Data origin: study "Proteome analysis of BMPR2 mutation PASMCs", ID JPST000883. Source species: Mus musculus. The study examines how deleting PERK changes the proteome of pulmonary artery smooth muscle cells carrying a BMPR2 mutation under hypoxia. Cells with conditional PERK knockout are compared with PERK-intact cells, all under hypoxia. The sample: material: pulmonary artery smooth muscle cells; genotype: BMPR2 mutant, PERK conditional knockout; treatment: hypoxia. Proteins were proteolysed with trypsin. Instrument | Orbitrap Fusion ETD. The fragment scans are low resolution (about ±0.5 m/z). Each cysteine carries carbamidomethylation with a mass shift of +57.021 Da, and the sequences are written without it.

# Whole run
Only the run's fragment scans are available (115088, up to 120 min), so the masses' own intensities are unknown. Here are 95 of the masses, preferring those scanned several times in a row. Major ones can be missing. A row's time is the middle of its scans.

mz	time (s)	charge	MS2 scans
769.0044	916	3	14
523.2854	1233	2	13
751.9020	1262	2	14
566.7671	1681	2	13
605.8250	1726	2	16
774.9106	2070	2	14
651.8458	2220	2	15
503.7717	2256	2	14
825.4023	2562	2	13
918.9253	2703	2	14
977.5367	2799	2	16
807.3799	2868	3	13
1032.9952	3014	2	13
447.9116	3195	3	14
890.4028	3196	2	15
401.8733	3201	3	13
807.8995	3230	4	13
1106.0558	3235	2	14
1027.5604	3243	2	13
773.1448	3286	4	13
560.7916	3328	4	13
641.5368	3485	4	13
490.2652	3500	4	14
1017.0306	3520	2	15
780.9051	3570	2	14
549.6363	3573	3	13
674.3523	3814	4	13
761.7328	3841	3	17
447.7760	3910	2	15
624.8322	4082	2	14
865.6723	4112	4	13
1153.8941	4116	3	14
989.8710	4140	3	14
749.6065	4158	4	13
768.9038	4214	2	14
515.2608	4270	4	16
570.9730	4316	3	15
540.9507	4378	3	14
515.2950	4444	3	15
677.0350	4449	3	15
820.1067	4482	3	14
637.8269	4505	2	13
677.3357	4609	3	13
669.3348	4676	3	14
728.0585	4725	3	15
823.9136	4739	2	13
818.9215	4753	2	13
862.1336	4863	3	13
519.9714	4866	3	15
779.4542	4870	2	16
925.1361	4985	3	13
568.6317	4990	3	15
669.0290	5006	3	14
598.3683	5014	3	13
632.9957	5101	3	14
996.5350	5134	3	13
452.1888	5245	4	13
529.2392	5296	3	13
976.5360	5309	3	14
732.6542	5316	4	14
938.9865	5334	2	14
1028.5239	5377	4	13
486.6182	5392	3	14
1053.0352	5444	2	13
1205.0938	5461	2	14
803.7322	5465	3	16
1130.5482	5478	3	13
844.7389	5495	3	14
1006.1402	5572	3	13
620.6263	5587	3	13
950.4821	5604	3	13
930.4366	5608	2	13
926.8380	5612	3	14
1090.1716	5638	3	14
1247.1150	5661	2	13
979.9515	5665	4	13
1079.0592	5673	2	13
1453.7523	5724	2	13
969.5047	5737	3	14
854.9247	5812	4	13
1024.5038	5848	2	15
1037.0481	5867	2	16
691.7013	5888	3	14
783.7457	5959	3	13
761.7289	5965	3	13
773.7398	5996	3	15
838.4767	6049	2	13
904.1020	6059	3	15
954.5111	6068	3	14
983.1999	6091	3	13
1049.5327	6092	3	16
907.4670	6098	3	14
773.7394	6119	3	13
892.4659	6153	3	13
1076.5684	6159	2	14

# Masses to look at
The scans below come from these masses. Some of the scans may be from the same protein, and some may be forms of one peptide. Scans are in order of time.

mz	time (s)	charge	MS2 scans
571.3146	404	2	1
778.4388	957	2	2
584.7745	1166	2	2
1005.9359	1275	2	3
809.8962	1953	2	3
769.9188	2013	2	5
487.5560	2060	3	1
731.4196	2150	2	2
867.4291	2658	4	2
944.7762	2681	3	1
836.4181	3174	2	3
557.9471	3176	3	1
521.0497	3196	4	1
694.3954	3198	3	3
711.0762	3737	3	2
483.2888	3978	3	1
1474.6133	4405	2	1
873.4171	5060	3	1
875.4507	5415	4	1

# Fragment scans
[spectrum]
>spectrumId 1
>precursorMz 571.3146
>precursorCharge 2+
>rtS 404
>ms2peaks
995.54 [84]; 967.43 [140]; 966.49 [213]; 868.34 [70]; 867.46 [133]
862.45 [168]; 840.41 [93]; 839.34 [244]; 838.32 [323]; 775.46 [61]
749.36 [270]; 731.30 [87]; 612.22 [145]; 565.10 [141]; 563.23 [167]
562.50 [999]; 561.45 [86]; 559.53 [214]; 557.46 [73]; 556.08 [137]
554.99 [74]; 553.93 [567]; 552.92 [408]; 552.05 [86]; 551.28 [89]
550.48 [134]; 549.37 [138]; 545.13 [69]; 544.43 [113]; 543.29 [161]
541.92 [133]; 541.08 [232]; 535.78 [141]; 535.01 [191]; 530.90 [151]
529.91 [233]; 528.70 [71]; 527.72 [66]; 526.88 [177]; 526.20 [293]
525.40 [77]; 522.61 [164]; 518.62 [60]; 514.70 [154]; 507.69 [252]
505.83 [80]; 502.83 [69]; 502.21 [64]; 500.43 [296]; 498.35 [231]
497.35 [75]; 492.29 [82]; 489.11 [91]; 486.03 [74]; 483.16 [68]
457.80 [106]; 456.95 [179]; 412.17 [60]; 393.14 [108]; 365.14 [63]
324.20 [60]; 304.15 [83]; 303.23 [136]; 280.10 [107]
Candidates, best first:
* AAHLHSLHQK | confident
Fragment matches:
  412.17 y(3) +HQK
  525.40 y(4) +L
  612.22 y(5) +S
  749.36 y(6) +H
  862.45 y(7) +L
  500.43 y(8) 2+ +H
  280.10 b(3) +AAH
  393.14 b(4) +L
  867.46 b(8)
  995.54 b(9) +Q
  731.30 y(6)-H2O
  365.14 a(4)
  502.21 a(5)
  562.50 precursor-H2O 2+
  868.34 b(8) iso1

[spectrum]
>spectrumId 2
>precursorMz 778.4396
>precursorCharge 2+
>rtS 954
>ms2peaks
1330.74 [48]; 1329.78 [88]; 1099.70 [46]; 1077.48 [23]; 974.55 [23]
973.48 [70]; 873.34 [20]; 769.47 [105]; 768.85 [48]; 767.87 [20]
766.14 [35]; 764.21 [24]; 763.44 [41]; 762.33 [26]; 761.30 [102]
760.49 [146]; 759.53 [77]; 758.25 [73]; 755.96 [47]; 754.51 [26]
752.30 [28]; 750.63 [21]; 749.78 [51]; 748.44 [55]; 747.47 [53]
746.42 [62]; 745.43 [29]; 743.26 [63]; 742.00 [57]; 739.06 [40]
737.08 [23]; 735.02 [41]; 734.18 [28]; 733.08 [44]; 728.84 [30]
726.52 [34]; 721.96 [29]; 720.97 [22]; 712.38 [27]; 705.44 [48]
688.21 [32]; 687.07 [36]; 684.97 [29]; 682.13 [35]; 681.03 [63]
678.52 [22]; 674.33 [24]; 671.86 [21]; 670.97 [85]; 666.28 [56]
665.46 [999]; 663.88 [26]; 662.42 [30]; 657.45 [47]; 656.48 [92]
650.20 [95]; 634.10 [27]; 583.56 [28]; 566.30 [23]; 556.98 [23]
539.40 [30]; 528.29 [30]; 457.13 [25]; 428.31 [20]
Candidates, best first:
* IIPTSASKTEAPAAAK | confident
Fragment matches:
  528.29 y(6)
  657.45 y(7) +E
  1329.78 y(14)
  665.46 y(14) 2+
  583.56 b(6)
  1099.70 b(11)
  656.48 y(14)-H2O 2+
  769.47 precursor-H2O 2+
  1330.74 y(14) iso1

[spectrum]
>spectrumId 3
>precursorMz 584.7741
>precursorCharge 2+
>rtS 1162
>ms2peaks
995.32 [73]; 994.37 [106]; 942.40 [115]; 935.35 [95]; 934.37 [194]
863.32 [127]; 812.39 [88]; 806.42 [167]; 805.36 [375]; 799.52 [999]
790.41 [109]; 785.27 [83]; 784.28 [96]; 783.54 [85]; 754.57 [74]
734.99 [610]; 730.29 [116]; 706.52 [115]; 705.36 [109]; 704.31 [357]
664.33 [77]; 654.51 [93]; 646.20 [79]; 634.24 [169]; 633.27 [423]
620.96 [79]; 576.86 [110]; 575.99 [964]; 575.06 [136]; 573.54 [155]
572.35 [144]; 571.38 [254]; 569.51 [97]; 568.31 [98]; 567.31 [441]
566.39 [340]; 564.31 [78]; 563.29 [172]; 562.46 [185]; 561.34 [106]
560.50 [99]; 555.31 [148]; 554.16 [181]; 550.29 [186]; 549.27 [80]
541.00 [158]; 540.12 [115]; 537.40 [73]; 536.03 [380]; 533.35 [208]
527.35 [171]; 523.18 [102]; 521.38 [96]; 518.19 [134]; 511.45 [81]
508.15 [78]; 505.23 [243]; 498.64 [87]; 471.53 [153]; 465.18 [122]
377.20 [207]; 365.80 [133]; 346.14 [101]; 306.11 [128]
Candidates, best first:
* FSETAQQAMR | confident
Fragment matches:
  306.11 y(2) +MR
  377.20 y(3) +A
  505.23 y(4) +Q
  633.27 y(5) +Q
  704.31 y(6) +A
  805.36 y(7) +T
  934.37 y(8) +E
  511.45 y(9) 2+ +S
  465.18 b(4)
  664.33 b(6) +AQ
  863.32 b(8) +QA
  994.37 b(9) +M
  346.14 b(3)-H2O
  518.19 b(5)-H2O
  646.20 b(6)-H2O
  508.15 a(5)
  575.99 precursor-H2O 2+
  634.24 y(5) iso1
  705.36 y(6) iso1
  806.42 y(7) iso1
  935.35 y(8) iso1
  995.32 b(9) iso1

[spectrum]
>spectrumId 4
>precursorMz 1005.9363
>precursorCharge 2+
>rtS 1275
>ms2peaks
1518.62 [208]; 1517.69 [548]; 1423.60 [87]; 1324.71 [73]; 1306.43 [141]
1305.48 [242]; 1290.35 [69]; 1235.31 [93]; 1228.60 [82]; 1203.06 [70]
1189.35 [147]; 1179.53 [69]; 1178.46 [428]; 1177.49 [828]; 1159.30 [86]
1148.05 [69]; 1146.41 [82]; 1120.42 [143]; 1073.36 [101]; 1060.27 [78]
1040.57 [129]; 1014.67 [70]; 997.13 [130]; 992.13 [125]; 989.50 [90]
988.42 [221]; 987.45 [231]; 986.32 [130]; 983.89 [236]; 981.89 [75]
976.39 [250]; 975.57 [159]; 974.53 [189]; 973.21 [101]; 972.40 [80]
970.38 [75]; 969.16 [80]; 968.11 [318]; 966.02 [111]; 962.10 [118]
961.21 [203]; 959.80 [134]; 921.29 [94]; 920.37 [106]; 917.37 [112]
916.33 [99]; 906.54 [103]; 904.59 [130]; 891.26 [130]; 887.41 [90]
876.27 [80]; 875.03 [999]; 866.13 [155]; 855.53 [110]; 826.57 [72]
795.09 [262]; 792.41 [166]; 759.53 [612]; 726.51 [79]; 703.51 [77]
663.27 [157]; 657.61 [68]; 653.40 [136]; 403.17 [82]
Candidates, best first:
* FDCAPDKGISQEQCEAR | confident
Fragment matches:
  663.27 y(5)
  792.41 y(6) +E
  920.37 y(7) +Q
  1120.42 y(9) +IS
  1177.49 y(10) +G
  1305.48 y(11) +K
  653.40 y(11) 2+
  1517.69 y(13) +PD
  759.53 y(13) 2+
  795.09 y(14) 2+ +A
  875.03 y(15) 2+ +C
  891.26 b(8)
  986.32 b(9)-H2O
  987.45 b(9)-NH3
  1073.36 b(10)-H2O
  976.39 a(9)
  997.13 precursor-H2O 2+
  1178.46 y(10) iso1
  1306.43 y(11) iso1
  1518.62 y(13) iso1

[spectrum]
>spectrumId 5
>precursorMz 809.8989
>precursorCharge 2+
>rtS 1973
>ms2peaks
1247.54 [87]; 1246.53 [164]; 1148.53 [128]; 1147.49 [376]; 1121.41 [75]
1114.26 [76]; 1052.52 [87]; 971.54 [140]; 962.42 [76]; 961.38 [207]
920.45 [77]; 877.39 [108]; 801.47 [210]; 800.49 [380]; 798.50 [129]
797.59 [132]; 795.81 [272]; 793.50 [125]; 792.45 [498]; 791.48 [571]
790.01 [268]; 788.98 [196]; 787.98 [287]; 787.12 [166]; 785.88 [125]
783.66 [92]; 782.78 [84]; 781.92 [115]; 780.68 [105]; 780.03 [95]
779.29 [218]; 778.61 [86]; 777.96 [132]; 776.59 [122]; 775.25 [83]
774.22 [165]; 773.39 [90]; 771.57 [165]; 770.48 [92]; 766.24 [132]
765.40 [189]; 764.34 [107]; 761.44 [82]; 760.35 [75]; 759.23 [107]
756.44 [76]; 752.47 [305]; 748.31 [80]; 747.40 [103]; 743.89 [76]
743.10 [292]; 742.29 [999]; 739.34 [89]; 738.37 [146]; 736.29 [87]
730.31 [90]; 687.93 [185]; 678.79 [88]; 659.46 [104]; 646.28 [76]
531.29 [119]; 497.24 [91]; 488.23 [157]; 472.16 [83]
Candidates, best first:
* DEKVGETTIDLENR | confident
Fragment matches:
  531.29 y(4)
  646.28 y(5) +D
  961.38 y(8) +TTI
  1147.49 y(10) +GE
  1246.53 y(11) +V
  687.93 y(12) 2+ +K
  752.47 y(13) 2+ +E
  472.16 b(4)
  742.29 b(7)-NH3 or y(6)-NH3
  759.23 y(6) or b(7)
  800.49 precursor-H2O 2+
  962.42 y(8) iso1
  1148.53 y(10) iso1
  1247.54 y(11) iso1

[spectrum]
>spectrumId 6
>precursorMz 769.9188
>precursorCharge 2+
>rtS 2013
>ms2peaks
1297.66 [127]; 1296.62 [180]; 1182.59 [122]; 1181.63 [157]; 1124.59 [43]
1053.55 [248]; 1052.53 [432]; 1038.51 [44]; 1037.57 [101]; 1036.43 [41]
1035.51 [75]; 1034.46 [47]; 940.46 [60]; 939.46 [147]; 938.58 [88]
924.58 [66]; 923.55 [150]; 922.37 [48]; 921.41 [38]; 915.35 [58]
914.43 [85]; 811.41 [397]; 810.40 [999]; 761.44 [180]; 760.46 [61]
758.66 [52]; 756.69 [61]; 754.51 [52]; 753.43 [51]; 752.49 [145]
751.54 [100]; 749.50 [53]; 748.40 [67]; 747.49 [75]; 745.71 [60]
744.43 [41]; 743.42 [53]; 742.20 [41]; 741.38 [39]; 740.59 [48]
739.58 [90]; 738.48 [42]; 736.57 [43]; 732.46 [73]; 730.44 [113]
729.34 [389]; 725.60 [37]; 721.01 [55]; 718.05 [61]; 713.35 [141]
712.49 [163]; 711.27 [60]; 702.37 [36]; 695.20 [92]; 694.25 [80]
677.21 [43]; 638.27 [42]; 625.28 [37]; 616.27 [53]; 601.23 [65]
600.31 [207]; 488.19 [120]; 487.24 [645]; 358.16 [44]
Candidates, best first:
* NKDGSNLPILPSQR | confident
Fragment matches:
  487.24 y(4)
  600.31 y(5) +L
  810.40 y(7) +PI
  923.55 y(8) +L
  1037.57 y(9) +N
  1124.59 y(10) +S
  1181.63 y(11) +G
  1296.62 y(12) +D
  358.16 b(3) +NKD
  616.27 b(6) +GSN
  729.34 b(7) +L
  939.46 b(9) +PI
  1052.53 b(10) +L
  711.27 b(7)-H2O
  921.41 b(9)-H2O
  922.37 b(9)-NH3
  1034.46 b(10)-H2O
  1035.51 b(10)-NH3
  488.19 y(4) iso1
  601.23 y(5) iso1
  730.44 b(7) iso1
  811.41 y(7) iso1
  924.58 y(8) iso1
  940.46 b(9) iso1
  1036.43 b(10)-NH3 iso1
  1038.51 y(9) iso1
  1053.55 b(10) iso1
  1182.59 y(11) iso1
  1297.66 y(12) iso1

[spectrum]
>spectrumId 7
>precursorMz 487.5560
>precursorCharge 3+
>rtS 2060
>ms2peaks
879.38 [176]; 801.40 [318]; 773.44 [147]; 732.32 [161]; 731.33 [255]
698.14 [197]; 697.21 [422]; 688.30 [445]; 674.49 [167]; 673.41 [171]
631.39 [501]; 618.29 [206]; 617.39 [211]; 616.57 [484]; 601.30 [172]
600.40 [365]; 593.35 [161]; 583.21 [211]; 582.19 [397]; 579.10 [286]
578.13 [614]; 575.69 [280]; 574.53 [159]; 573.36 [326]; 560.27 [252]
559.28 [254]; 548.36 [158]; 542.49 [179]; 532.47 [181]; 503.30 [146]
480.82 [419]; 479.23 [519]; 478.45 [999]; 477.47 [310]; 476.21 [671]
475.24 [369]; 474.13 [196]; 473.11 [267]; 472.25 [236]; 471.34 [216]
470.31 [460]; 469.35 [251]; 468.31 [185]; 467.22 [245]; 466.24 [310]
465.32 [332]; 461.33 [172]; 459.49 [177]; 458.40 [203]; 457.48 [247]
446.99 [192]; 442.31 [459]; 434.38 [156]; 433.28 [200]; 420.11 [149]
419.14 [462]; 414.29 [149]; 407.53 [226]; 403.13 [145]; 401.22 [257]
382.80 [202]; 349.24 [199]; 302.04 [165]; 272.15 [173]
Candidates, best first:
* IYTSIGEDYDER | confident
Fragment matches:
  419.14 y(3) +DER
  582.19 y(4) +Y
  697.21 y(5) +D
  349.24 y(5) 2+
  442.31 y(7) 2+ +GE
  465.32 b(4)
  578.13 b(5) +I
  382.80 b(7) 2+ +GE
  879.38 b(8) +D
  420.11 y(3) iso1
  579.10 b(5) iso1
  698.14 y(5) iso1

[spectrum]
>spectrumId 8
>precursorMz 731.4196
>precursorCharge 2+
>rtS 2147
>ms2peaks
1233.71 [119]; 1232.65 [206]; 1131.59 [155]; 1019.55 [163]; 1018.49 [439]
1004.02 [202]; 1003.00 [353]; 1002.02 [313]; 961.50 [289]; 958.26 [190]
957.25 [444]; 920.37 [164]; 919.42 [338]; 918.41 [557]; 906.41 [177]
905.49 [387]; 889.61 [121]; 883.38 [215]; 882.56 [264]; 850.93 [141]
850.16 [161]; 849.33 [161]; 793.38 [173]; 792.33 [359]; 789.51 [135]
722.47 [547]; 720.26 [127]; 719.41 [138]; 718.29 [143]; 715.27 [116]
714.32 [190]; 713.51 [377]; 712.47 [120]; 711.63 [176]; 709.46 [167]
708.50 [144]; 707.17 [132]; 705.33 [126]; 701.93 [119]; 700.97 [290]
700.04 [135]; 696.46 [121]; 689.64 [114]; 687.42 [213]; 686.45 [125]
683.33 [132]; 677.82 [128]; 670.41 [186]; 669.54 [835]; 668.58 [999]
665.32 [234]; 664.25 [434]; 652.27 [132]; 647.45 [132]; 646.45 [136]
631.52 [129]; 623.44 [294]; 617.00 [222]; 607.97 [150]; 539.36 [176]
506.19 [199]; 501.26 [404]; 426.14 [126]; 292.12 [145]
Candidates, best first:
* TQTILLKYPQEK | confident
Fragment matches:
  501.26 y(4)
  664.25 y(5) +Y
  792.33 y(6) +K
  905.49 y(7) +L
  1018.49 y(8) +L
  1131.59 y(9) +I
  1232.65 y(10) +T
  617.00 y(10) 2+
  961.50 b(8)
  426.14 b(4)-H2O
  652.27 b(6)-H2O
  722.47 precursor-H2O 2+
  665.32 y(5) iso1
  793.38 y(6) iso1
  906.41 y(7) iso1
  1019.55 y(8) iso1
  1233.71 y(10) iso1

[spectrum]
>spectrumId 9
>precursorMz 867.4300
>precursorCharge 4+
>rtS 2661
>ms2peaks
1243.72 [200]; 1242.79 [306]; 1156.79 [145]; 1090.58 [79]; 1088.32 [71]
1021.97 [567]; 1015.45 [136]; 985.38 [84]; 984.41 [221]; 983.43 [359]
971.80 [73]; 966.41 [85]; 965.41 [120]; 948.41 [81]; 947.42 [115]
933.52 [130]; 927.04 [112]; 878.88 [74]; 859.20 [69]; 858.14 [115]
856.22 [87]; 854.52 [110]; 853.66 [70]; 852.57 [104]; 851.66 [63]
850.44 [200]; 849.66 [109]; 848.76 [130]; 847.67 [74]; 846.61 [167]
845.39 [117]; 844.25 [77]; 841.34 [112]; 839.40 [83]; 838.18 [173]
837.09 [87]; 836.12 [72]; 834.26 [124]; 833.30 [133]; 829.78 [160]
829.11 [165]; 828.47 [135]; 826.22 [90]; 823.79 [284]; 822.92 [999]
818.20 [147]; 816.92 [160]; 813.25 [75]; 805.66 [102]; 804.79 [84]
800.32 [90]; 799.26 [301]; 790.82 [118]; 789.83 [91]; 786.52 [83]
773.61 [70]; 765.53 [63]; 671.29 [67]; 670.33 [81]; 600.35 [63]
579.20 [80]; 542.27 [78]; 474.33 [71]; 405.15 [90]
Candidates, best first:
* VLVHPPQDGEDEPELVQKETATAPTDPPAPTST | probable
Fragment matches:
  405.15 y(4)
  670.33 y(7) +PPA
  983.43 y(10) +PTD
  828.47 b(15) 2+
  1156.79 b(21) 2+
  1242.79 b(23) 2+ +TA
  1021.97 b(29) 3+
  984.41 y(10) iso1

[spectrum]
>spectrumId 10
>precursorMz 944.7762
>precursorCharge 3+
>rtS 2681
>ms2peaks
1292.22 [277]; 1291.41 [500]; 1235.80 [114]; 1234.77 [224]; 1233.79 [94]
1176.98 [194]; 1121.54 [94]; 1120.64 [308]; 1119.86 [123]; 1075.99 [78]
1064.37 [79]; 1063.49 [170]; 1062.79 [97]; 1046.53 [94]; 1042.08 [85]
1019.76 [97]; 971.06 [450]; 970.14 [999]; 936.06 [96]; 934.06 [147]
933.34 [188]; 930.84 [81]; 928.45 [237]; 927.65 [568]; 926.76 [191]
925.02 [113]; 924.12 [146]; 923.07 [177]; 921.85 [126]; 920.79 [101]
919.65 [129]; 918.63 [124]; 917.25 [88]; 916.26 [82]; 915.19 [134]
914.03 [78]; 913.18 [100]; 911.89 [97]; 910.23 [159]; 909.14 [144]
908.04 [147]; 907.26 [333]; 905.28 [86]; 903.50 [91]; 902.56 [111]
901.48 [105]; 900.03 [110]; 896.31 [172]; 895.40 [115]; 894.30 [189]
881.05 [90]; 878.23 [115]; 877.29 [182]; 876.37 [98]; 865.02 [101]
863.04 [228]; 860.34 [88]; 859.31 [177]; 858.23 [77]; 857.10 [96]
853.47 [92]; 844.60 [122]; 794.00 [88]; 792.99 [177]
Candidates, best first:
* NHNDLNSVPQEPYRFSETAQQAMR | probable
Fragment matches:
  792.99 y(13) 2+
  970.14 y(16) 2+ +PQE
  1019.76 y(17) 2+ +V
  1291.41 y(22) 2+
  894.30 b(8)
  895.40 b(8) iso1

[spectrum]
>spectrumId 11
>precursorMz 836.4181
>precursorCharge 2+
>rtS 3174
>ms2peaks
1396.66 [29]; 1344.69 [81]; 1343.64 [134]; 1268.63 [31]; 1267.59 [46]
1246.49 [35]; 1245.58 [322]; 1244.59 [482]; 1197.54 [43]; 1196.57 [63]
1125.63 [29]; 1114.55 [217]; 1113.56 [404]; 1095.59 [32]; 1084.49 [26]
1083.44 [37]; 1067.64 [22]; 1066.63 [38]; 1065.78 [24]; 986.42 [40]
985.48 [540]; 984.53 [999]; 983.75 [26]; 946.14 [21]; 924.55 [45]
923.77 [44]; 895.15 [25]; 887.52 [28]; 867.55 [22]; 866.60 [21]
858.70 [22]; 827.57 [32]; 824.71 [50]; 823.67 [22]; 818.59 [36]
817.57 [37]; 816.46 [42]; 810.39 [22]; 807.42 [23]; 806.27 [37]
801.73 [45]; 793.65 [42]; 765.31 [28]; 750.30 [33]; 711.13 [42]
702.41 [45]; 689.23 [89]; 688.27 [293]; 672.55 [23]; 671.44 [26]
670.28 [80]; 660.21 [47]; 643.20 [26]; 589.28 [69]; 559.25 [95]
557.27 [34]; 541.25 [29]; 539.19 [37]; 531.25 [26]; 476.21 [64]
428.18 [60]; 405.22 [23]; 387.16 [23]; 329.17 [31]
Candidates, best first:
* AAGEVMEPANLLAEEK | confident
Fragment matches:
  405.22 y(3) +EEK
  476.21 y(4) +A
  589.28 y(5) +L
  702.41 y(6) +L
  816.46 y(7) +N
  887.52 y(8) +A
  984.53 y(9) +P
  1113.56 y(10) +E
  557.27 y(10) 2+
  1244.59 y(11) +M
  1343.64 y(12) +V
  765.31 y(14) 2+ +GE
  329.17 b(4)
  428.18 b(5) +V
  559.25 b(6) +M
  688.27 b(7) +E
  1083.44 b(11)
  1196.57 b(12) +L
  1267.59 b(13) +A
  1396.66 b(14) +E
  387.16 y(3)-H2O
  1095.59 y(10)-H2O
  541.25 b(6)-H2O
  670.28 b(7)-H2O
  531.25 a(6)
  660.21 a(7)
  671.44 b(7)-H2O iso1
  689.23 b(7) iso1
  985.48 y(9) iso1
  1084.49 b(11) iso1
  1114.55 y(10) iso1
  1197.54 b(12) iso1
  1245.58 y(11) iso1
  1268.63 b(13) iso1
  1344.69 y(12) iso1

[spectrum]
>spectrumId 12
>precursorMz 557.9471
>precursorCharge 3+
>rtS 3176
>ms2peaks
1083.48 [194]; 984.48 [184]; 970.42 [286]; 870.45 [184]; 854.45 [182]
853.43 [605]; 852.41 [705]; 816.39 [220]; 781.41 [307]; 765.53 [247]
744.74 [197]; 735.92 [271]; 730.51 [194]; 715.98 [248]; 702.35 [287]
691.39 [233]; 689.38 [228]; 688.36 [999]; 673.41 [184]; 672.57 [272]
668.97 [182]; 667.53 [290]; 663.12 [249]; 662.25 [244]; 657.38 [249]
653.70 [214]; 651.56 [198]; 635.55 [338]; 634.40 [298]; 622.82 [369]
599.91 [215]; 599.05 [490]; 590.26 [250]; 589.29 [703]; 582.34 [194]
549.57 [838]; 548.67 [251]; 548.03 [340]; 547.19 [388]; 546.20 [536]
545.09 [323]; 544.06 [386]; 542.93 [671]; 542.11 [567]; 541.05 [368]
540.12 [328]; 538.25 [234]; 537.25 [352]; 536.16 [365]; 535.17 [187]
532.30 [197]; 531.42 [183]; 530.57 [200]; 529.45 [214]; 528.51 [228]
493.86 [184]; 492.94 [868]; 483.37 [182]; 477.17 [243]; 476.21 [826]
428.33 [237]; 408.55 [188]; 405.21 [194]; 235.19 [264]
Same neutral mass as scan 11, at another charge and at about the same time. Recurring here: scan 11's b(11), y(3), y(4), y(5), y(6), y(7), y(9) and y(14) 2+.
Candidates, best first:
* AAGEVMEPANLLAEEK | confident
Fragment matches:
  405.21 y(3) +EEK
  476.21 y(4) +A
  589.29 y(5) +L
  702.35 y(6) +L
  816.39 y(7) +N
  984.48 y(9) +PA
  492.94 y(9) 2+
  622.82 y(11) 2+ +ME
  672.57 y(12) 2+ +V
  765.53 y(14) 2+ +GE
  428.33 b(5)
  688.36 b(7) +ME
  970.42 b(10) +PAN
  1083.48 b(11) +L
  542.11 b(11) 2+
  599.05 b(12) 2+ +L
  634.40 b(13) 2+ +A
  477.17 y(4) iso1
  590.26 y(5) iso1
  689.38 b(7) iso1

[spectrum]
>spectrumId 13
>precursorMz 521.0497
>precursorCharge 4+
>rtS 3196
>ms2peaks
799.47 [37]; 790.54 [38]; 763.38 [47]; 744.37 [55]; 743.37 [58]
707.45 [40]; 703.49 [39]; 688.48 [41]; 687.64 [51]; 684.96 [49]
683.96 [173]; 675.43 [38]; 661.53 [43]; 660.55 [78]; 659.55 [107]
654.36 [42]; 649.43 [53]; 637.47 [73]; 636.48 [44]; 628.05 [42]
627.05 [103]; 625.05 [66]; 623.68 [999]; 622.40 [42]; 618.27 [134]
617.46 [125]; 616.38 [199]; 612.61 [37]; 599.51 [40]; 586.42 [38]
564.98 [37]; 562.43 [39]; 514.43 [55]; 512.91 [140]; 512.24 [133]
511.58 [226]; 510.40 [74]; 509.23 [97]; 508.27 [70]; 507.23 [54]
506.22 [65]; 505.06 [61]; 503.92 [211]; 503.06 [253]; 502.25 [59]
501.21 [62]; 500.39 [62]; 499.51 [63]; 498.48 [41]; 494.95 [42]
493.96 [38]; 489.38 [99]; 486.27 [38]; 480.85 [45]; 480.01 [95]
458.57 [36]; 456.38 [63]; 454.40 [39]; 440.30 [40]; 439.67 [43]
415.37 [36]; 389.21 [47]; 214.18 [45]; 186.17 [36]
Candidates, best first:
* NVPVITGSKDLQNVNITLR | probable
Fragment matches:
  389.21 y(3) +TLR
  616.38 y(5) +NI
  623.68 y(17) 3+
  214.18 b(2) +NV
  627.05 b(12) 2+
  683.96 b(13) 2+ +N

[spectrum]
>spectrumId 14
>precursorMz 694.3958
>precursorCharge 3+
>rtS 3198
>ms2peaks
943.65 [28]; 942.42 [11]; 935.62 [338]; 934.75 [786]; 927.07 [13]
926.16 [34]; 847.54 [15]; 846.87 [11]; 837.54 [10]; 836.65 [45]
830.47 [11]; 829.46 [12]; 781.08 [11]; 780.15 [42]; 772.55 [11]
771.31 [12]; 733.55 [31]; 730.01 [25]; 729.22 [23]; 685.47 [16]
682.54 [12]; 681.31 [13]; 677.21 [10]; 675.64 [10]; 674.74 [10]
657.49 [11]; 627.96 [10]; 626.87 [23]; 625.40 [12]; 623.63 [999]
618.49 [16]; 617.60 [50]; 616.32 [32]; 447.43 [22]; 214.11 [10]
The same neutral mass as scan 13, at another charge and at about the same time. Recurring here: scan 13's b(12) 2+, y(5) and y(17) 3+.
Candidates, best first:
* NVPVITGSKDLQNVNITLR | confident
Fragment matches:
  616.32 y(5)
  729.22 y(13) 2+
  780.15 y(14) 2+ +T
  836.65 y(15) 2+ +I
  934.75 y(17) 2+ +PV
  623.63 y(17) 3+
  626.87 b(12) 2+
  733.55 b(14) 2+ +NV

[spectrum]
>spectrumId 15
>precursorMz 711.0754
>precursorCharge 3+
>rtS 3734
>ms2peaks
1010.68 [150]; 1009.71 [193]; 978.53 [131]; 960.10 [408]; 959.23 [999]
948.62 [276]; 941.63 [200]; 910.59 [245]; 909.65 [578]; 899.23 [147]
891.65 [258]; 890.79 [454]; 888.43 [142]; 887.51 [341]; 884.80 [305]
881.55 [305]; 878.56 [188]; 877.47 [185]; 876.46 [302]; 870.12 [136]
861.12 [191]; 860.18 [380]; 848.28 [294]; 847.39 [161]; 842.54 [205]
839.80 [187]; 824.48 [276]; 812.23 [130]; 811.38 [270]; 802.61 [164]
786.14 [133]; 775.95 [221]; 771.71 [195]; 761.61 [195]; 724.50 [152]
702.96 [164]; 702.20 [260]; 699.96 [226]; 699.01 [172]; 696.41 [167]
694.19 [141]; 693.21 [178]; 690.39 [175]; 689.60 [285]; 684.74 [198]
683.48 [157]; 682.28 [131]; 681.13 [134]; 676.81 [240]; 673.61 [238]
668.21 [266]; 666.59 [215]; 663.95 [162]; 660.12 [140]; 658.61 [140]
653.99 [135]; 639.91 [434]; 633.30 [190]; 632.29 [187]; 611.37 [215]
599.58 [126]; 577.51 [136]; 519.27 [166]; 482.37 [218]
Candidates, best first:
* ITVVDALHEIPLKKGEGAQL | probable
Fragment matches:
  577.51 y(11) 2+
  802.61 y(15) 2+
  860.18 y(16) 2+ +D
  909.65 y(17) 2+ +V
  959.23 y(18) 2+ +V
  639.91 y(18) 3+
  1009.71 y(19) 2+ +T
  978.53 b(9)

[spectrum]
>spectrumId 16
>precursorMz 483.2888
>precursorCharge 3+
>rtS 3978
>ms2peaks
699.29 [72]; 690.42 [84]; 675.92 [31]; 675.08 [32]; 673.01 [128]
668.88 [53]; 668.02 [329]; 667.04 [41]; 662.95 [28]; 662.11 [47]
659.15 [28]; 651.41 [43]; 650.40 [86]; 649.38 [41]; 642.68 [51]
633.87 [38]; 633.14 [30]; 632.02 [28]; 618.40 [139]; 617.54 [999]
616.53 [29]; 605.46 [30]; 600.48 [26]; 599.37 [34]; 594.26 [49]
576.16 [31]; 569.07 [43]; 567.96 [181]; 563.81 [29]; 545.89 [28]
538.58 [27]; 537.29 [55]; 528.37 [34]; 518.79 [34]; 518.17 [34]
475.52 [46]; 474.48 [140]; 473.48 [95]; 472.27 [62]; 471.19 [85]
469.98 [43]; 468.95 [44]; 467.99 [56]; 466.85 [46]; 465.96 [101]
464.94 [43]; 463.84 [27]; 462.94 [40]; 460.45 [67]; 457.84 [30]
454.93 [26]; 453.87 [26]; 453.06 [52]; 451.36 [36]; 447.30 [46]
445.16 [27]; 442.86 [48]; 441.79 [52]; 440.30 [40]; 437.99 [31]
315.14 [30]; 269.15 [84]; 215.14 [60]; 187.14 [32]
Compared with scan 15, this peptide measures about 683.36 Da lighter. Shifted by that mass, divided by the ion's charge: scan 15's y(17) 2+ to 567.96 (y(10) 2+ here), y(18) 2+ to 617.54 (y(11) 2+ here), y(19) 2+ to 668.02 (y(12) 2+ here).
Candidates, best first:
* ITVVDALHEIPLK | confident
Fragment matches:
  567.96 y(10) 2+
  617.54 y(11) 2+ +V
  668.02 y(12) 2+ +T
  215.14 b(2) +IT
  528.37 b(5) +VVD

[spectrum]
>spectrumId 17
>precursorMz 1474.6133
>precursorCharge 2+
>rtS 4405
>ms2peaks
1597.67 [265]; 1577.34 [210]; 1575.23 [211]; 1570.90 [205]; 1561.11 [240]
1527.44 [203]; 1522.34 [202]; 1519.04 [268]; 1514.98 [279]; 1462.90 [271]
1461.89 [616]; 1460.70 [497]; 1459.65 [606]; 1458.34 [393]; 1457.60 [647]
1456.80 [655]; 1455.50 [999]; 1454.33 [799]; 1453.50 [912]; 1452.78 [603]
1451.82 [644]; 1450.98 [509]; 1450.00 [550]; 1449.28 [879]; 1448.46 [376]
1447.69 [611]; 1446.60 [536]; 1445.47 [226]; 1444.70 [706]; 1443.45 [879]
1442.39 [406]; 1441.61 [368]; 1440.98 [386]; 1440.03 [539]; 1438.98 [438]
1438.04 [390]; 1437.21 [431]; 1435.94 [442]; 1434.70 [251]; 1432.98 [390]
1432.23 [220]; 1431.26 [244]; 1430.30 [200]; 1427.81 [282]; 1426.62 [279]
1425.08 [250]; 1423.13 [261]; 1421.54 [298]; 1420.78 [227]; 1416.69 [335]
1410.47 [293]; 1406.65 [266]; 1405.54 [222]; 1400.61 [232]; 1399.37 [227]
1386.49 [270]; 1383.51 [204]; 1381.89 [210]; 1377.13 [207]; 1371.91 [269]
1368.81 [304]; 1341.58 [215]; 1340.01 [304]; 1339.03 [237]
Candidates, best first: no confident match

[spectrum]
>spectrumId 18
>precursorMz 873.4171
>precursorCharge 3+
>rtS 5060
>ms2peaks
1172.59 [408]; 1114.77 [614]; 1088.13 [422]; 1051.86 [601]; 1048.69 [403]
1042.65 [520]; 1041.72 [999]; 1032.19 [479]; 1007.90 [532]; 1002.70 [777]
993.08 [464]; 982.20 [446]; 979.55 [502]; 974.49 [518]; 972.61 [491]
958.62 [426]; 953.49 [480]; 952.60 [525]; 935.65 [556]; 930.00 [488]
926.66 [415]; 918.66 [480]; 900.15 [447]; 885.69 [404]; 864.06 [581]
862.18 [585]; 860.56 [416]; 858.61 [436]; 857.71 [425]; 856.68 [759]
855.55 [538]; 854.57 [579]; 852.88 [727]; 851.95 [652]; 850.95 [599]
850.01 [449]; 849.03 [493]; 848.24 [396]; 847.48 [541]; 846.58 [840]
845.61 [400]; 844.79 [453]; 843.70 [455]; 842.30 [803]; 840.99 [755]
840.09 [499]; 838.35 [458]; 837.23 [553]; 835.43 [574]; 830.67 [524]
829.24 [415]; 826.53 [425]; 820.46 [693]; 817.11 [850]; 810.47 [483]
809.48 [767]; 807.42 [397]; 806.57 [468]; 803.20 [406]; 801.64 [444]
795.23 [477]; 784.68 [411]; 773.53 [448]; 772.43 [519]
Candidates, best first:
* EFFLPPKGWEWEGDWVVDPER | probable
Fragment matches:
  851.95 y(13) 2+
  993.08 y(16) 2+ +PKG
  1041.72 y(17) 2+ +P
  1002.70 b(16) 2+

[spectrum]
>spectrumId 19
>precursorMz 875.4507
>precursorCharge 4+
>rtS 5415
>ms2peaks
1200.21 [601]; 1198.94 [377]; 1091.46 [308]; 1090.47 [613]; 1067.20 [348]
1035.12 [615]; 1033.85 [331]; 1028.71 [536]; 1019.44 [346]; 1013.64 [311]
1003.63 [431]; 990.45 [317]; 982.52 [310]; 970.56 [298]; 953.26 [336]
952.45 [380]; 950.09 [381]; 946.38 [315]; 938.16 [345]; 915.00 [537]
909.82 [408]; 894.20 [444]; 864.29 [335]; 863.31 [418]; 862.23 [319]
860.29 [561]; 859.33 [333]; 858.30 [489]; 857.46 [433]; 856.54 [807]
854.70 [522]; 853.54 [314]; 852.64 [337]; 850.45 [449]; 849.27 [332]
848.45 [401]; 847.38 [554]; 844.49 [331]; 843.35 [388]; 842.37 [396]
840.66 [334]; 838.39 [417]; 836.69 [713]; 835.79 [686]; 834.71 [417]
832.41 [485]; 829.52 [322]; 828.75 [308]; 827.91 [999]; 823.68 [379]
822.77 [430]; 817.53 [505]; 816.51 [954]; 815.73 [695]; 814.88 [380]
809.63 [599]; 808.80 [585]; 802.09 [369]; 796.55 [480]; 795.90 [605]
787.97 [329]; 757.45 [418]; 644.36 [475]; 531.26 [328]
Candidates, best first:
* DVLFLKDCVGPEVENACANPAAGTVILLENLR with an M+1 precursor | likely
Fragment matches:
  531.26 y(4)
  644.36 y(5) +L
  757.45 y(6) +L
  856.54 y(16) 2+
  1013.64 y(19) 2+ +ENA
  1090.47 b(9)
  894.20 b(16) 2+
  1091.46 b(9) iso1

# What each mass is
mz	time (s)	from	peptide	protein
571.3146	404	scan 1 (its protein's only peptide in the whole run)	AAHLHSLHQK	Gopc (rests on one peptide)
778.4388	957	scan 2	IIPTSASKTEAPAAAK	Vapb
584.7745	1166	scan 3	FSETAQQAMR	Gaa
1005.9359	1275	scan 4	FDCAPDKGISQEQCEAR	Gaa
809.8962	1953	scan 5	DEKVGETTIDLENR	Myof
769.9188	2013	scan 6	NKDGSNLPILPSQR	Myof
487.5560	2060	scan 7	IYTSIGEDYDER	Phb1
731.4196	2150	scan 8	TQTILLKYPQEK	Myof
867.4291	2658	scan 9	VLVHPPQDGEDEPELVQKETATAPTDPPAPTST	Clpp
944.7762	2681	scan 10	NHNDLNSVPQEPYRFSETAQQAMR	Gaa
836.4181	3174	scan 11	AAGEVMEPANLLAEEK	Atp6v1d
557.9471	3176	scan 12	AAGEVMEPANLLAEEK	Atp6v1d
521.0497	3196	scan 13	NVPVITGSKDLQNVNITLR	Phb1
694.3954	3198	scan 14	NVPVITGSKDLQNVNITLR	Phb1
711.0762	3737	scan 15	ITVVDALHEIPLKKGEGAQL	Igfbp7
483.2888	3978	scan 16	ITVVDALHEIPLK	Igfbp7
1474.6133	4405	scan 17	unknown	-
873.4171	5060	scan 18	EFFLPPKGWEWEGDWVVDPER	Myof
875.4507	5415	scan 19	DVLFLKDCVGPEVENACANPAAGTVILLENLR with an M+1 precursor (uncertain)	Pgk1, if the peptide is right

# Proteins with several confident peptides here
- Scans 3, 4 and 10: 3 peptides of Lysosomal alpha-glucosidase (Gaa, P70699). These scans cover residues 90-106 and 673-696 of its 953 residues.
- Scans 5, 6, 8 and 18: 4 peptides of Myoferlin (Myof, Q69ZN7). These scans cover residues 800-811, 884-904, 1260-1273 and 1618-1631 of its 2048 residues.
- Scans 7, 13 and 14: 2 peptides of Prohibitin 1 (Phb1, P67778). These scans cover residues 75-93 and 106-117 of its 272 residues.
- Scans 15 and 16: 2 peptides of Insulin-like growth factor-binding protein 7 (Igfbp7, Q61581). These scans cover residues 262-281 of its 281 residues.